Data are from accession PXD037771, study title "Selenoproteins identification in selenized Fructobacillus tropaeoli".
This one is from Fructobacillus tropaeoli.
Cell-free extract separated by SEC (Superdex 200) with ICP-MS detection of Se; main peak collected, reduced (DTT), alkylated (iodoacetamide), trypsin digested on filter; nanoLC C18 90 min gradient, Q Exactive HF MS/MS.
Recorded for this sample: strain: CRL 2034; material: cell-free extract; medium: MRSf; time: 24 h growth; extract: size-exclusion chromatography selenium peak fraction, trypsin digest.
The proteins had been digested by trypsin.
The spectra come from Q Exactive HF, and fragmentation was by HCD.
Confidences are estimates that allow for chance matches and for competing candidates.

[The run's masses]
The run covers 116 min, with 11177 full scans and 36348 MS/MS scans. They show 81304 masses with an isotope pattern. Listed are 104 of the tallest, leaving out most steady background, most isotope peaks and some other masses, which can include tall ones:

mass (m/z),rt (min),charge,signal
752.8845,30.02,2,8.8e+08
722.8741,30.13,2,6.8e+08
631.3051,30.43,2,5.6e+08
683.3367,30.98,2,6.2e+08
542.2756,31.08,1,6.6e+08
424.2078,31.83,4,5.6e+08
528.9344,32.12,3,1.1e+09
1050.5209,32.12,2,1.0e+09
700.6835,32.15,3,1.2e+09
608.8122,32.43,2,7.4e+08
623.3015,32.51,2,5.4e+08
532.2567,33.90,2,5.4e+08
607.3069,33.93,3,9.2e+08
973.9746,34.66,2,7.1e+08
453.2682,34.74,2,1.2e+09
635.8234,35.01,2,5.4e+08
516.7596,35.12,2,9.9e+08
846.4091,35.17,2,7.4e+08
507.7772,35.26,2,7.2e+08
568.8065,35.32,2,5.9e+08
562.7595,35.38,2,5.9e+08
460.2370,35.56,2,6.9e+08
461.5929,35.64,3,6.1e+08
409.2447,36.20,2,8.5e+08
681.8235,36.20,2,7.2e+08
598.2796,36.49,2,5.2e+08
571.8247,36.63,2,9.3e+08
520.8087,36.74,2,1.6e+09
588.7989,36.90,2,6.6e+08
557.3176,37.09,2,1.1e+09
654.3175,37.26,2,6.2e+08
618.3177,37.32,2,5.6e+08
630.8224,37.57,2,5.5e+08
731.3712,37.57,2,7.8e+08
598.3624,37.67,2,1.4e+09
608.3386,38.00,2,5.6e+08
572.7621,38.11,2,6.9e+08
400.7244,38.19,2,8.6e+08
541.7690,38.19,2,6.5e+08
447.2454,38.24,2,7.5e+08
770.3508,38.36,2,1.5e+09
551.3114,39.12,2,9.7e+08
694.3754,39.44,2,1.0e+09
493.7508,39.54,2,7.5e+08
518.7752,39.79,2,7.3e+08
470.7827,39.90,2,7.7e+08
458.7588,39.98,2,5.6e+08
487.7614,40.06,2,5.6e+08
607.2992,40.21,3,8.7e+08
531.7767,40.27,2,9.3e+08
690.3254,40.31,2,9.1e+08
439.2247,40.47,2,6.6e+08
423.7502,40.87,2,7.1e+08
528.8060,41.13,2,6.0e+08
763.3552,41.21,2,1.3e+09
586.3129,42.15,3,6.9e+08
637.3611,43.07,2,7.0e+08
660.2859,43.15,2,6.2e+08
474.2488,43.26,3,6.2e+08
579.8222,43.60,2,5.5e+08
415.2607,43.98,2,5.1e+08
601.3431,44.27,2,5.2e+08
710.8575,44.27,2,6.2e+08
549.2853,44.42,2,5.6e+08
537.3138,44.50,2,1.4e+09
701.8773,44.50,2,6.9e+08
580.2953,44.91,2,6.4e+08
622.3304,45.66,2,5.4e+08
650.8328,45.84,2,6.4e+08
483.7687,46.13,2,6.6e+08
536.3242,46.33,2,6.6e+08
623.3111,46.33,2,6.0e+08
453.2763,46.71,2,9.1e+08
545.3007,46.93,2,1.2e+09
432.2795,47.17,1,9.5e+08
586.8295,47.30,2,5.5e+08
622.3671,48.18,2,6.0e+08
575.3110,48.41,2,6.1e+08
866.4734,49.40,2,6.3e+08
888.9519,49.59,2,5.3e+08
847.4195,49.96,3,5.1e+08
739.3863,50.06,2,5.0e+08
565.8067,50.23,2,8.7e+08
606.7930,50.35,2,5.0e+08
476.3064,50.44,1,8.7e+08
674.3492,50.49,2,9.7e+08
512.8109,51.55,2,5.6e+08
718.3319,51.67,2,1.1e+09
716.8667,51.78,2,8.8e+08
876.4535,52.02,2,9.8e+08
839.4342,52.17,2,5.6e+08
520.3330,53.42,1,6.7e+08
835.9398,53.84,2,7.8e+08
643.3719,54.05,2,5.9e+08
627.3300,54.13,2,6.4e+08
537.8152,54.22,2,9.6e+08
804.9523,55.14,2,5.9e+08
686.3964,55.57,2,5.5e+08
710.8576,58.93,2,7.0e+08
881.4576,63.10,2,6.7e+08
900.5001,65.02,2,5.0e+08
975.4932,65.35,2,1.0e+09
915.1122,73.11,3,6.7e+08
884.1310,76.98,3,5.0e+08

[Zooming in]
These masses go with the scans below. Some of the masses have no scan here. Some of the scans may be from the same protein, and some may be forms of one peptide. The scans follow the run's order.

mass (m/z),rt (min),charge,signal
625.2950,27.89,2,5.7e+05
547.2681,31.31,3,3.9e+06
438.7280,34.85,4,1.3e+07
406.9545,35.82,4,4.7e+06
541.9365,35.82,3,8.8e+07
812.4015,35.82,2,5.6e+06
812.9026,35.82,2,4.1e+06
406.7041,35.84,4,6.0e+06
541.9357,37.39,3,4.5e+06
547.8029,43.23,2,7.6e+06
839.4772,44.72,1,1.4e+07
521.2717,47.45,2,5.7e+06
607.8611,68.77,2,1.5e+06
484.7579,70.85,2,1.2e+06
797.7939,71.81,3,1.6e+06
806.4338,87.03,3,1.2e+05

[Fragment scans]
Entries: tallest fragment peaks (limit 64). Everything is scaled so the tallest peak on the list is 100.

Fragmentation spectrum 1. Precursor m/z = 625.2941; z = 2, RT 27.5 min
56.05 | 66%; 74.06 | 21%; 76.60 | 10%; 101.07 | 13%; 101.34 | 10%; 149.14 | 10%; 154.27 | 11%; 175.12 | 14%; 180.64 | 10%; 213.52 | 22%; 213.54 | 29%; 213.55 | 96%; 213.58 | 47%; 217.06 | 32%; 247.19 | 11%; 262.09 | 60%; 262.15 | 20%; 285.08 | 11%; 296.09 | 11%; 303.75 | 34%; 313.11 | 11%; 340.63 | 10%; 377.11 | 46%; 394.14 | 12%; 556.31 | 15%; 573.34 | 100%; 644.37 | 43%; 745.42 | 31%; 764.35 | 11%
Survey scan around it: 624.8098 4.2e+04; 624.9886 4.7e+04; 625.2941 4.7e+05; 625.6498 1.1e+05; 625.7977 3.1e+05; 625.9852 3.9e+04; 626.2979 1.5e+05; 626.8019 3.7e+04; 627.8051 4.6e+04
Possible identities:
#1 M[Oxidation]NDQTAPTLSR - 99%
Protein: LysM repeat (LysM) (R53137_KAKDMLNK_00087, A0ABM9MM47)
Peak annotations: 573.34 -> y5, 262.09 -> b2, 377.11 -> b3, 644.37 -> y6, 745.42 -> y7, 74.06 -> Imm-T, 262.15 -> y2, 556.31 -> y5-NH3, 175.12 -> y1, 101.07 -> Imm-Q, 313.11 -> b3-CH4SO

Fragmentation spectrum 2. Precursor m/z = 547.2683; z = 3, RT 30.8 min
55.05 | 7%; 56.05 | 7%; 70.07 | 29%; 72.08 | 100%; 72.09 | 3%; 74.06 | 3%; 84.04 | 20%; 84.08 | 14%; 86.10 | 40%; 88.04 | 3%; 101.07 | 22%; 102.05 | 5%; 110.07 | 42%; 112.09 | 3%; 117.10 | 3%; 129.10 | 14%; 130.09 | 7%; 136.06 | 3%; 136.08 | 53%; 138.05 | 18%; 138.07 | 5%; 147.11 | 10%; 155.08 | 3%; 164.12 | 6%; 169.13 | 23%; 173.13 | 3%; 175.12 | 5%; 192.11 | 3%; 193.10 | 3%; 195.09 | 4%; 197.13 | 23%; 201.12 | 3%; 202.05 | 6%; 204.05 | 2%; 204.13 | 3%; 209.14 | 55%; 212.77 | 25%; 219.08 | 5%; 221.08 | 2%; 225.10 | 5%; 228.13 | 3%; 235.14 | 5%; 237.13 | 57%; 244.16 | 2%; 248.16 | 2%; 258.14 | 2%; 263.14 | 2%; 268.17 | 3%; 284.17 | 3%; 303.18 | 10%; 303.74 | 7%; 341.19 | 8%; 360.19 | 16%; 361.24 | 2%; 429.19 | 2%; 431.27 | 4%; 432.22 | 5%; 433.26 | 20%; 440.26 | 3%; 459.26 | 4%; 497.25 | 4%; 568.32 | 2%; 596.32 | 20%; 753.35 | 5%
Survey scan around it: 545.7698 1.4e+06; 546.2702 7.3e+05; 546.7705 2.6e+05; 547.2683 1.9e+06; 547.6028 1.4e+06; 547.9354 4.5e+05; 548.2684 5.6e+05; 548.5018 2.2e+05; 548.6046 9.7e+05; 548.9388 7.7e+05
Possible identities:
#1 HVPVYVQDDM[Oxidation]VGHK - 99%
Protein: Small ribosomal subunit protein uS19 (rpsS, A0A3F3H9Z8)
Peak annotations: 72.08 -> Imm-V, 237.13 -> b2, 209.14 -> a2, 136.08 -> Imm-Y, 110.07 -> Imm-H, 70.07 -> Imm-P, 169.13 -> internal VP-CO, 197.13 -> internal VP, 101.07 -> Imm-Q, 84.04 -> Imm-Q-NH3, 433.26 -> b4, 596.32 -> b5, 360.19 -> internal PVY, 84.08 -> Imm-K-NH3, 129.10 -> y1-H2O, 147.11 -> y1, 341.19 -> y3, 130.09 -> y1-NH3, 235.14 -> internal VY-CO, 753.35 -> y7-CH4SO, 459.26 -> internal VPVY, 195.09 -> internal GH, 284.17 -> y2, 228.13 -> internal VQ, 74.06 -> y1^2, 88.04 -> Imm-D, 440.26 -> y4, 263.14 -> internal VY, 568.32 -> a5

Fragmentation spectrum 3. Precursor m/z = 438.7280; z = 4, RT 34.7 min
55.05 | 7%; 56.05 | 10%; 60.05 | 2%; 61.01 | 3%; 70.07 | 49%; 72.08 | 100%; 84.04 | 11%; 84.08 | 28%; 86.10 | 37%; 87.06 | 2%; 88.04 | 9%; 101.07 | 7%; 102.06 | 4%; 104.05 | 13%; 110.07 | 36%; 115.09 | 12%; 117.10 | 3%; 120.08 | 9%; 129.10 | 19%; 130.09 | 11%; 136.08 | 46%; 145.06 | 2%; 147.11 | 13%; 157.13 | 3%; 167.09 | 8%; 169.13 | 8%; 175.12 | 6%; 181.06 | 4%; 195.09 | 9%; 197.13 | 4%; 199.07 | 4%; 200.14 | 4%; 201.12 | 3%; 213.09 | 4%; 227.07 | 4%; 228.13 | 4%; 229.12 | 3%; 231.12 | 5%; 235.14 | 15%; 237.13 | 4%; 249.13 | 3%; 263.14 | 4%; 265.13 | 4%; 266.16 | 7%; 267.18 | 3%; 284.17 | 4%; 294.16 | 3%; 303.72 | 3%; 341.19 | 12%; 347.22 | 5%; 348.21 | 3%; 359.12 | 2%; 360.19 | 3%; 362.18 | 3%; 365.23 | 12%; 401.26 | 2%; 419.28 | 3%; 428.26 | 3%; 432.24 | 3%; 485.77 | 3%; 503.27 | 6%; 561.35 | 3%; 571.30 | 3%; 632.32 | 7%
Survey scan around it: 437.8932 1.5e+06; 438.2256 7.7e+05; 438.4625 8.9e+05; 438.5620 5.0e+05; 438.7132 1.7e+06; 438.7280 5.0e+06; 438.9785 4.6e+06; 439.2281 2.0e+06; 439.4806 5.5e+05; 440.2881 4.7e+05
Against scan 2, this peptide measures about 112.10 Da heavier. Shared peaks include scan 2's y1, y2 and y3.
Possible identities:
#1 KHVPVYVQDDMVGHK - 99%
Protein: Small ribosomal subunit protein uS19 (rpsS, A0A3F3H9Z8)
Peak annotations: 72.08 -> Imm-V, 70.07 -> Imm-P, 136.08 -> Imm-Y, 110.07 -> Imm-H, 84.08 -> Imm-K-NH3, 129.10 -> y1-H2O, 235.14 -> internal VY-CO, 104.05 -> Imm-M, 147.11 -> y1, 365.23 -> b3, 341.19 -> y3, 130.09 -> y1-NH3, 84.04 -> Imm-Q-NH3, 195.09 -> internal GH, 88.04 -> Imm-D, 169.13 -> internal VP-CO, 167.09 -> internal GH-CO, 101.07 -> Imm-Q, 266.16 -> b2, 347.22 -> b3-H2O, 263.14 -> internal VY, 237.13 -> internal HV, 284.17 -> y2, 197.13 -> internal VP, 228.13 -> internal VQ, 200.14 -> internal VQ-CO, 348.21 -> b3-NH3, 249.13 -> b2-NH3, 561.35 -> b5, 360.19 -> internal PVY, 571.30 -> y5, 294.16 -> internal VGH, 359.12 -> internal QDD

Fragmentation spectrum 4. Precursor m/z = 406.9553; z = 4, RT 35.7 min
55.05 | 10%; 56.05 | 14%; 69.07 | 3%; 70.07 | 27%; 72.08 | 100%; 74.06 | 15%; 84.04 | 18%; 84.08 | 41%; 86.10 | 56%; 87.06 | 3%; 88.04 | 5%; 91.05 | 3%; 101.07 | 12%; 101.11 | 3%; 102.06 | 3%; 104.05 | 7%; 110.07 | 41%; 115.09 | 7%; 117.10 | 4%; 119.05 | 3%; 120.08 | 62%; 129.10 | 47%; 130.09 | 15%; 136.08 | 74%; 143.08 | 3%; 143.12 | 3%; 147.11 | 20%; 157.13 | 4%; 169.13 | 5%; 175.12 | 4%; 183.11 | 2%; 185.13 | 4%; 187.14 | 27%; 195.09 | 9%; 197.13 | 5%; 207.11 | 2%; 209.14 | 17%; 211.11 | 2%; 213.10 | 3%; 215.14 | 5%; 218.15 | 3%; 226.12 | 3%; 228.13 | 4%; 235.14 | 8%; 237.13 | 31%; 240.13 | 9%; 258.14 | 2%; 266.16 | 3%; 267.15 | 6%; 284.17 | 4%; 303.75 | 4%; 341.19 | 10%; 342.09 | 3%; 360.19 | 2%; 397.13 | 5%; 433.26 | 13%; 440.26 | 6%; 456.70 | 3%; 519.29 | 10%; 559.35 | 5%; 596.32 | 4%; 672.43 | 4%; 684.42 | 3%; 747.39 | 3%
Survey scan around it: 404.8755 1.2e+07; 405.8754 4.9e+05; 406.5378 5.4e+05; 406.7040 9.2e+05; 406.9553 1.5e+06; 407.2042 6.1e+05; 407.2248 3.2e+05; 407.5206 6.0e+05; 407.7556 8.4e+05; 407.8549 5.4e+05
Possible identities:
#1 HVPVYVQDDMVGHK as its M+1 isotope - 99%
Protein: Small ribosomal subunit protein uS19 (rpsS, A0A3F3H9Z8)
Peak annotations: 72.08 -> Imm-V, 136.08 -> Imm-Y, 129.10 -> y1-H2O, 110.07 -> Imm-H, 84.08 -> Imm-K-NH3, 237.13 -> b2, 70.07 -> Imm-P, 147.11 -> y1, 84.04 -> Imm-Q-NH3, 209.14 -> a2, 74.06 -> y1^2, 130.09 -> y1-NH3, 433.26 -> b4, 101.07 -> Imm-Q, 341.19 -> y3, 195.09 -> internal GH, 104.05 -> Imm-M, 267.15 -> y2-NH3, 440.26 -> y4, 88.04 -> Imm-D, 169.13 -> internal VP-CO, 197.13 -> internal VP, 284.17 -> y2, 596.32 -> b5, 228.13 -> internal VQ, 101.11 -> Imm-K, 456.70 -> y8-NH3^2, 266.16 -> y2-H2O, 360.19 -> internal PVY

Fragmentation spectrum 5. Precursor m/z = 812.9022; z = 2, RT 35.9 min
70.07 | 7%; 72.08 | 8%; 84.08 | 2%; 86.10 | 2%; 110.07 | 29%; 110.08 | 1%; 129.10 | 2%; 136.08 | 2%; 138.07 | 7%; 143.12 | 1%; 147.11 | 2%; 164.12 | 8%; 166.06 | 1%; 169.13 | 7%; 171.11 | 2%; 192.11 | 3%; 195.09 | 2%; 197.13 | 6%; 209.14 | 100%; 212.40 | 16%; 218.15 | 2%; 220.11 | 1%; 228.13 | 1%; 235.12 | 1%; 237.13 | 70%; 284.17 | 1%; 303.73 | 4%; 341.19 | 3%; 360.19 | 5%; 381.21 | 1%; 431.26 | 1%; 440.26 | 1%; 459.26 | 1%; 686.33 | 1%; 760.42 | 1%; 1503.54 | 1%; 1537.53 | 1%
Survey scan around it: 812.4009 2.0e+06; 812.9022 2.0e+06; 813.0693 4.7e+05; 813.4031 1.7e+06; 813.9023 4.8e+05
Possible identities:
#1 HVPVYVQDDMVGHK as its M+1 isotope - 85%
#2 none of these - 15%
Protein: Small ribosomal subunit protein uS19 (rpsS, A0A3F3H9Z8)
Peak annotations: 209.14 -> a2, 237.13 -> b2, 110.07 -> Imm-H, 72.08 -> Imm-V, 169.13 -> internal VP-CO, 70.07 -> Imm-P, 197.13 -> internal VP, 360.19 -> internal PVY, 341.19 -> y3, 136.08 -> Imm-Y, 129.10 -> y1-H2O, 84.08 -> Imm-K-NH3, 147.11 -> y1, 195.09 -> internal GH, 284.17 -> y2, 228.13 -> internal VQ, 686.33 -> y6, 459.26 -> internal VPVY, 440.26 -> y4

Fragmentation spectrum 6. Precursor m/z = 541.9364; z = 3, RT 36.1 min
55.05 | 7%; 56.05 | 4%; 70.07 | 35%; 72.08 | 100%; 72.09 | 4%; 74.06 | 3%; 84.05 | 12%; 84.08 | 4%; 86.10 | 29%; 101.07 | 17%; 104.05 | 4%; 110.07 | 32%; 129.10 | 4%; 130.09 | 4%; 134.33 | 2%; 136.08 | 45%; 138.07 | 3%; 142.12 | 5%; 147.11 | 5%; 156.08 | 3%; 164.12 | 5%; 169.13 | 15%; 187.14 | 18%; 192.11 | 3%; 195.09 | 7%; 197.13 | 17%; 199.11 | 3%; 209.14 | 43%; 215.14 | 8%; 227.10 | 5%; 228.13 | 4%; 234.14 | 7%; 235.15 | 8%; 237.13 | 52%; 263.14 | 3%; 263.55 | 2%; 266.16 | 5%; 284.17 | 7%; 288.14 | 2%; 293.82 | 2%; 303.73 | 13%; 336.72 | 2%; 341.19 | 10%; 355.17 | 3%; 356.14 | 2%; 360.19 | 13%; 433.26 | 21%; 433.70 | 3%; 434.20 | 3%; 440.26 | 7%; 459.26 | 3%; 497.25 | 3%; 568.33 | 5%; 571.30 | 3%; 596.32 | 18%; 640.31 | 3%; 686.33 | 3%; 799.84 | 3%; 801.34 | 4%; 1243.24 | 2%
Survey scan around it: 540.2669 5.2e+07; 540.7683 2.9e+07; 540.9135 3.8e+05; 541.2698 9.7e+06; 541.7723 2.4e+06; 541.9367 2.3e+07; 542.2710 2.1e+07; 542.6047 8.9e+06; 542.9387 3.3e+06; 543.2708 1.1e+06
Compared with scan 2, the neutral mass is about 16.00 Da lighter. The peaks in common include that scan's b2, b4, b5, y1, y1^2, y2, y3 and y4.
Possible identities:
#1 HVPVYVQDDMVGHK - 99%
Protein: Small ribosomal subunit protein uS19 (rpsS, A0A3F3H9Z8)
Peak annotations: 72.08 -> Imm-V, 237.13 -> b2, 136.08 -> Imm-Y, 209.14 -> a2, 70.07 -> Imm-P, 110.07 -> Imm-H, 433.26 -> b4, 596.32 -> b5, 101.07 -> Imm-Q, 197.13 -> internal VP, 169.13 -> internal VP-CO, 360.19 -> internal PVY, 84.05 -> Imm-Q-NH3, 341.19 -> y3, 235.15 -> internal VY-CO, 195.09 -> internal GH, 440.26 -> y4, 284.17 -> y2, 147.11 -> y1, 568.33 -> a5, 266.16 -> y2-H2O, 84.08 -> Imm-K-NH3, 104.05 -> Imm-M, 228.13 -> internal VQ, 129.10 -> y1-H2O, 130.09 -> y1-NH3, 571.30 -> y5, 686.33 -> y6, 74.06 -> y1^2, 459.26 -> internal VPVY, 263.14 -> internal VY

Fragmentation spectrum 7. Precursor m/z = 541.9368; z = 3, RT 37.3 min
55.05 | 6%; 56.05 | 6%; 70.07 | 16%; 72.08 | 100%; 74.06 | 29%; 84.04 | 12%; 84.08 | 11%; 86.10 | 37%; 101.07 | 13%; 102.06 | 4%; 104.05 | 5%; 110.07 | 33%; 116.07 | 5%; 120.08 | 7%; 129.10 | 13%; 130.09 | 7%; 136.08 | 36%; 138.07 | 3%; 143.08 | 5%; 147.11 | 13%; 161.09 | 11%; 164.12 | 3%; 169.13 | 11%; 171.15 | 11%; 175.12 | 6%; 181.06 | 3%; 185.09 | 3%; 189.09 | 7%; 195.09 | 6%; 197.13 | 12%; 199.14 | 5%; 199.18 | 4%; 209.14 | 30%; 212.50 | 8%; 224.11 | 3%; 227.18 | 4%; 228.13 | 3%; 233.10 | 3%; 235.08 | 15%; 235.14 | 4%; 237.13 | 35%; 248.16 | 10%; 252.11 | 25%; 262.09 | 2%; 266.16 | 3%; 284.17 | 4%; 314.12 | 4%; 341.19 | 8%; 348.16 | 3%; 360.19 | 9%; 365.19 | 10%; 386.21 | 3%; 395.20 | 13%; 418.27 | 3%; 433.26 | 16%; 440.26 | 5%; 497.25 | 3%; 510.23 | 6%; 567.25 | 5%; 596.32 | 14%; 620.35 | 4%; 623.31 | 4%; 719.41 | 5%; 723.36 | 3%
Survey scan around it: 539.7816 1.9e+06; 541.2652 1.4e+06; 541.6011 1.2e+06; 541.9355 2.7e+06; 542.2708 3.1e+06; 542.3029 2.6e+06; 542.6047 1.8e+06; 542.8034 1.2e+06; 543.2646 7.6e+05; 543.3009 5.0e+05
Same precursor as scan 6. The peaks in common include that scan's b2, b4, b5, y1, y1^2, y2, y3 and y4.
Possible identities:
#1 HVPVYVQDDMVGHK - 99%
Protein: Small ribosomal subunit protein uS19 (rpsS, A0A3F3H9Z8)
Peak annotations: 72.08 -> Imm-V, 136.08 -> Imm-Y, 237.13 -> b2, 110.07 -> Imm-H, 209.14 -> a2, 74.06 -> y1^2, 433.26 -> b4, 70.07 -> Imm-P, 596.32 -> b5, 129.10 -> y1-H2O, 101.07 -> Imm-Q, 147.11 -> y1, 84.04 -> Imm-Q-NH3, 197.13 -> internal VP, 84.08 -> Imm-K-NH3, 169.13 -> internal VP-CO, 360.19 -> internal PVY, 341.19 -> y3, 130.09 -> y1-NH3, 195.09 -> internal GH, 104.05 -> Imm-M, 440.26 -> y4, 284.17 -> y2, 228.13 -> internal VQ, 266.16 -> y2-H2O

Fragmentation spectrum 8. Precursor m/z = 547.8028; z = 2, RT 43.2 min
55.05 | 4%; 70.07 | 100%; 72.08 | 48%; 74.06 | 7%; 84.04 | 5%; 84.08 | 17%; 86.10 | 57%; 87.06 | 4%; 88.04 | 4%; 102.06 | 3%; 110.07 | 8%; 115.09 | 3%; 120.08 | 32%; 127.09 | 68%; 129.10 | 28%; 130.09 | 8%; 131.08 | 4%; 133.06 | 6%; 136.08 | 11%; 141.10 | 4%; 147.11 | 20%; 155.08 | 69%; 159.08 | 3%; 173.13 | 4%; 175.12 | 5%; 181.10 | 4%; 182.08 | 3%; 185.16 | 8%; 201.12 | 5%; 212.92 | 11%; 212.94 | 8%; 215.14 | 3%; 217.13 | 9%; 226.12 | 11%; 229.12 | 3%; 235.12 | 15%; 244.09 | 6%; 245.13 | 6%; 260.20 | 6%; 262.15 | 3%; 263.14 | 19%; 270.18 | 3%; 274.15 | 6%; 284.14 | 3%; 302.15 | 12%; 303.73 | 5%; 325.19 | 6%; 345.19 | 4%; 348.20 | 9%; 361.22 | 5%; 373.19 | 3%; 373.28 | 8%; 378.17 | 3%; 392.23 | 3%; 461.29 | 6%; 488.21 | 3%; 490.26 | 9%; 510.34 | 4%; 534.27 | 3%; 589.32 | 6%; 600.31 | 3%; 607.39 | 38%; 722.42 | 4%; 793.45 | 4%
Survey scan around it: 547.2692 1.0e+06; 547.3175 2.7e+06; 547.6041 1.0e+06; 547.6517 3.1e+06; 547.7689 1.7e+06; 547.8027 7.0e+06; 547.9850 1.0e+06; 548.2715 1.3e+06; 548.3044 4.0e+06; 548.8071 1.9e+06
Possible identities:
#1 GPFADPHLLK - 99%
Protein: Small ribosomal subunit protein uS19 (rpsS, A0A3F3H9Z8)
Peak annotations: 70.07 -> Imm-P, 155.08 -> b2, 127.09 -> a2, 86.10 -> Imm-L/I, 607.39 -> y5, 120.08 -> Imm-F, 129.10 -> y1-H2O, 147.11 -> y1, 84.08 -> Imm-K-NH3, 235.12 -> internal PH, 302.15 -> b3, 217.13 -> internal PF-CO, 348.20 -> internal PHL, 130.09 -> y1-NH3, 373.28 -> y3, 110.07 -> Imm-H, 461.29 -> internal PHLL, 274.15 -> a3, 245.13 -> internal PF, 260.20 -> y2, 345.19 -> a4, 88.04 -> Imm-D, 722.42 -> y6, 510.34 -> y4, 793.45 -> y7, 284.14 -> b3-H2O, 488.21 -> b5, 373.19 -> b4

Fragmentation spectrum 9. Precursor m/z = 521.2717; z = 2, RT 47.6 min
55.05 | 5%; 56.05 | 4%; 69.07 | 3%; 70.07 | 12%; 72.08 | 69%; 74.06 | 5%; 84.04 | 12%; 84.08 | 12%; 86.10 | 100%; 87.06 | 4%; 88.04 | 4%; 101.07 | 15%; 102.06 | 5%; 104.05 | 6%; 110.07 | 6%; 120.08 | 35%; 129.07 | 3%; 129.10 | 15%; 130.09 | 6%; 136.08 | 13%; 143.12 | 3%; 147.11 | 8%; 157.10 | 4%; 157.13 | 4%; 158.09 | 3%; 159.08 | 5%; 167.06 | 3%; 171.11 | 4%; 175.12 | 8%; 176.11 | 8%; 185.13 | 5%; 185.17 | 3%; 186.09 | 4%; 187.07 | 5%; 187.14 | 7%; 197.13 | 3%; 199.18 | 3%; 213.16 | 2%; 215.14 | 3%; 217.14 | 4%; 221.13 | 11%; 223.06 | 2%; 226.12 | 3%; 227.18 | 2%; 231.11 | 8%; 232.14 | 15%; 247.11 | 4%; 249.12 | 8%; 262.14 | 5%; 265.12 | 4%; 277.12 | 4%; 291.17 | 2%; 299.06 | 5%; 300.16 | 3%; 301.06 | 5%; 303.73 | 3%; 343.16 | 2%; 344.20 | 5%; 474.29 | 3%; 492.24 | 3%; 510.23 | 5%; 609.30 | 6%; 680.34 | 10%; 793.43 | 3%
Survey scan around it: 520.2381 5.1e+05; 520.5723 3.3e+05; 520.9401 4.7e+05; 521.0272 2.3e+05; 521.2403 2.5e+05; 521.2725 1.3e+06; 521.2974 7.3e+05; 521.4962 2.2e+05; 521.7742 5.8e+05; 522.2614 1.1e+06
Possible identities:
#1 FTIAVYDGR - 99%
Protein: Small ribosomal subunit protein uS19 (rpsS, A0A3F3H9Z8)
Peak annotations: 86.10 -> Imm-L/I, 72.08 -> Imm-V, 120.08 -> Imm-F, 232.14 -> y2, 136.08 -> Imm-Y, 221.13 -> a2, 680.34 -> y6, 175.12 -> y1, 249.12 -> b2, 231.11 -> b2-H2O, 187.14 -> internal TI-CO, 609.30 -> y5, 185.13 -> internal IA, 74.06 -> Imm-T, 510.23 -> y4, 344.20 -> b3-H2O, 157.13 -> internal IA-CO, 247.11 -> y4-NH3^2, 171.11 -> internal AV, 88.04 -> Imm-D, 215.14 -> internal TI, 197.13 -> internal TI-H2O, 143.12 -> internal AV-CO, 158.09 -> y1-NH3

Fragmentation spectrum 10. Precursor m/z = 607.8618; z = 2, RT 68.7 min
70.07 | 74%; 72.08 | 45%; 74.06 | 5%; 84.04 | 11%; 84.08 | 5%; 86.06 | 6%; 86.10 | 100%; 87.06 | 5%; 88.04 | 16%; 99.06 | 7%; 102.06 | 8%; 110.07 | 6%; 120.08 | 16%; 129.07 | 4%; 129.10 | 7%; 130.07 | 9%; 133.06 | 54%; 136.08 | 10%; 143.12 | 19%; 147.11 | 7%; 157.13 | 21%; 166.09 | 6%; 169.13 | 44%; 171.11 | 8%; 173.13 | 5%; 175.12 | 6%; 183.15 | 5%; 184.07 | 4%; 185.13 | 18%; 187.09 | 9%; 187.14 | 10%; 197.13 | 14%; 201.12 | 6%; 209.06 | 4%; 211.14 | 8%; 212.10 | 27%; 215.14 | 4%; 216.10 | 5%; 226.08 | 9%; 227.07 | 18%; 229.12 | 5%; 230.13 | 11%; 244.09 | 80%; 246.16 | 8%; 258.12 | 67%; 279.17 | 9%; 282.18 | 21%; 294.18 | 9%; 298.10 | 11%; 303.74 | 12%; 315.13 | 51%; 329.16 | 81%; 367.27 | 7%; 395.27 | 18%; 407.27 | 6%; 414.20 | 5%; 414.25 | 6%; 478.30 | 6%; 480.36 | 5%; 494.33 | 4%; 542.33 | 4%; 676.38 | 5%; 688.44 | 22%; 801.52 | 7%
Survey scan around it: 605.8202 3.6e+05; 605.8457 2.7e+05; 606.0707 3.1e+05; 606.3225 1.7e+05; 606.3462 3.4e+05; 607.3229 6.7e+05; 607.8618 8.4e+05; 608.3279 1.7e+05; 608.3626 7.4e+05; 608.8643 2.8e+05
Possible identities:
#1 DQAVLPLALFK - 99%
Protein: MFS family (AraJ) (R53137_KAKDMLNK_00047, A0ABN9YJB6)
Peak annotations: 86.10 -> Imm-L/I, 244.09 -> b2, 70.07 -> Imm-P, 315.13 -> b3, 72.08 -> Imm-V, 688.44 -> y6, 157.13 -> internal LA-CO, 282.18 -> internal PLA, 143.12 -> internal AV-CO, 227.07 -> b2-NH3, 185.13 -> internal LA, 395.27 -> internal LPLA, 120.08 -> Imm-F, 88.04 -> a1, 298.10 -> b3-NH3, 84.04 -> Imm-Q-NH3, 294.18 -> y2, 226.08 -> b2-H2O, 171.11 -> internal AV, 211.14 -> internal LP, 147.11 -> y1, 129.10 -> y1-H2O, 801.52 -> y7, 407.27 -> y3, 478.30 -> y4, 216.10 -> a2, 183.15 -> internal LP-CO, 414.20 -> b4, 84.08 -> Imm-K-NH3, 542.33 -> internal PLALF

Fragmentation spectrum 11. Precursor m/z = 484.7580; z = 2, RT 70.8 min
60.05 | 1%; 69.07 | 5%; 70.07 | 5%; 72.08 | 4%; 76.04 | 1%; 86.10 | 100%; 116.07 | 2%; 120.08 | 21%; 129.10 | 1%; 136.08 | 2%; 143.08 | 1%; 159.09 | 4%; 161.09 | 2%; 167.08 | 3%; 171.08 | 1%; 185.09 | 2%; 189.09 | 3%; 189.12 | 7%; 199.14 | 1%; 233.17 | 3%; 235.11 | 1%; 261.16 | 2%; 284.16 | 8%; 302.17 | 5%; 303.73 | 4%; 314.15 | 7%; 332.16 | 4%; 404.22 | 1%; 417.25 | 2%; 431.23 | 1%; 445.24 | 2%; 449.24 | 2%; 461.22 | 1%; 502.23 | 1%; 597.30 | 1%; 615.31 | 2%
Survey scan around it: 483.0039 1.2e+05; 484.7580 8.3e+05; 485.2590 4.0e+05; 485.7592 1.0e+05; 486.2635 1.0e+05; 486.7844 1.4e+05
Possible identities:
#1 STIFPSFIG - 98%
Protein: Small ribosomal subunit protein uS19 (rpsS, A0A3F3H9Z8)
Peak annotations: 86.10 -> Imm-L/I, 120.08 -> Imm-F, 284.16 -> b3-H2O, 189.12 -> y2, 314.15 -> internal FPS-H2O, 70.07 -> Imm-P, 302.17 -> b3, 332.16 -> internal FPS, 167.08 -> internal PS-H2O, 189.09 -> b2, 233.17 -> internal IF-CO, 449.24 -> b4, 185.09 -> internal PS, 615.31 -> b6-H2O, 261.16 -> internal IF, 161.09 -> a2, 445.24 -> internal IFPS, 171.08 -> b2-H2O, 235.11 -> internal SF, 431.23 -> b4-H2O, 60.05 -> a1, 76.04 -> y1

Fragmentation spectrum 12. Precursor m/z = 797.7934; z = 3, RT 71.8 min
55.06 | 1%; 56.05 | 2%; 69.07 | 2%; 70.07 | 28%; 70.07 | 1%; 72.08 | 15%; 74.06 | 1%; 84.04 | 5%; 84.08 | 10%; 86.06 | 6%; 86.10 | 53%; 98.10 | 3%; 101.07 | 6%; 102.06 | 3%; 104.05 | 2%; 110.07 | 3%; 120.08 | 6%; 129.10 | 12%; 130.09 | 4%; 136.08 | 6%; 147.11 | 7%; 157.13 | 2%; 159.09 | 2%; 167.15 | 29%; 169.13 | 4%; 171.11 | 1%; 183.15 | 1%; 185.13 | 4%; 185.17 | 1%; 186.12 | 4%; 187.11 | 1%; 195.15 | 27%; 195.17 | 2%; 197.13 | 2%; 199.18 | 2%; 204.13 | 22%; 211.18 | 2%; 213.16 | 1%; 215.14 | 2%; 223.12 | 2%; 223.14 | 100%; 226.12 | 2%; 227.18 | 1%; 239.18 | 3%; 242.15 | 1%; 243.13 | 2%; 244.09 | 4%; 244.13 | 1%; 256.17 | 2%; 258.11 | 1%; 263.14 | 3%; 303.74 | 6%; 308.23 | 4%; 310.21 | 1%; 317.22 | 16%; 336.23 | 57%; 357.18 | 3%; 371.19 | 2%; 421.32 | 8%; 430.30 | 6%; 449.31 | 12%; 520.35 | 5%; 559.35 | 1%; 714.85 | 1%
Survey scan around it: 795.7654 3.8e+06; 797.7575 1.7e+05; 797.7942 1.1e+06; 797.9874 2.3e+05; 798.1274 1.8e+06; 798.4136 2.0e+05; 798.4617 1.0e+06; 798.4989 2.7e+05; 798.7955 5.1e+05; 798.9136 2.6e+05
Possible identities: no peptide assigned

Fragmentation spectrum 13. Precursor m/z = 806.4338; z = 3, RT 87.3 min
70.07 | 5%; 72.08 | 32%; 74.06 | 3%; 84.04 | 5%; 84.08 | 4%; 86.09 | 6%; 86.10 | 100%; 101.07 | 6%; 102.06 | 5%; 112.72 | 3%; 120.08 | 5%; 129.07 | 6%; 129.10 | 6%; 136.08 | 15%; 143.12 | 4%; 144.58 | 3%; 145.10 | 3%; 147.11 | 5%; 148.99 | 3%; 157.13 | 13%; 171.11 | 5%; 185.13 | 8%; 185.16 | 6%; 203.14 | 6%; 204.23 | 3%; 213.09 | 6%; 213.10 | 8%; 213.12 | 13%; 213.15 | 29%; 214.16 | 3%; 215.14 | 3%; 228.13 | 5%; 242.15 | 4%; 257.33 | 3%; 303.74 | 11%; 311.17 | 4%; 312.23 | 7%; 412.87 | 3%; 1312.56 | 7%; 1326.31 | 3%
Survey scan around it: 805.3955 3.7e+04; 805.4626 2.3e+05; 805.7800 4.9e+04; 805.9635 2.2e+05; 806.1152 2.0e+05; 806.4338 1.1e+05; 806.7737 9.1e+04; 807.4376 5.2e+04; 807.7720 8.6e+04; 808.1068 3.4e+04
Possible identities: none found

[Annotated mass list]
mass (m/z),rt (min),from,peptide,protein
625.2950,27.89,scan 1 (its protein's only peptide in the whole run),M[Oxidation]NDQTAPTLSR,LysM repeat (LysM) (A0ABM9MM47) (rests on one peptide)
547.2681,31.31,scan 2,HVPVYVQDDM[Oxidation]VGHK,rpsS
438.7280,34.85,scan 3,KHVPVYVQDDMVGHK,rpsS
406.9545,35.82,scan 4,HVPVYVQDDMVGHK as its M+1 isotope,rpsS
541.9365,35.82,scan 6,HVPVYVQDDMVGHK,rpsS
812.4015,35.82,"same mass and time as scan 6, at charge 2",HVPVYVQDDMVGHK,rpsS
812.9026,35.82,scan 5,HVPVYVQDDMVGHK as its M+1 isotope,rpsS
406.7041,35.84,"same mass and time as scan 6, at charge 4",HVPVYVQDDMVGHK,rpsS
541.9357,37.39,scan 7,HVPVYVQDDMVGHK,rpsS
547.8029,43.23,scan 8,GPFADPHLLK,rpsS
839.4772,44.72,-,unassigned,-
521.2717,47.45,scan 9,FTIAVYDGR,rpsS
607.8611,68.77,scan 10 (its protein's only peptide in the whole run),DQAVLPLALFK,MFS family (AraJ) (A0ABN9YJB6) (rests on one peptide)
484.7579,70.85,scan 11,STIFPSFIG,rpsS
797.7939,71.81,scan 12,unassigned,-
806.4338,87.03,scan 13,unassigned,-

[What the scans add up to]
- Scans 2, 3, 4, 5, 6, 7, 8, 9 and 11: 5 peptides of Small ribosomal subunit protein uS19 (rpsS, A0A3F3H9Z8). These scans cover residues 8-17 and 38-70 of its 91 residues.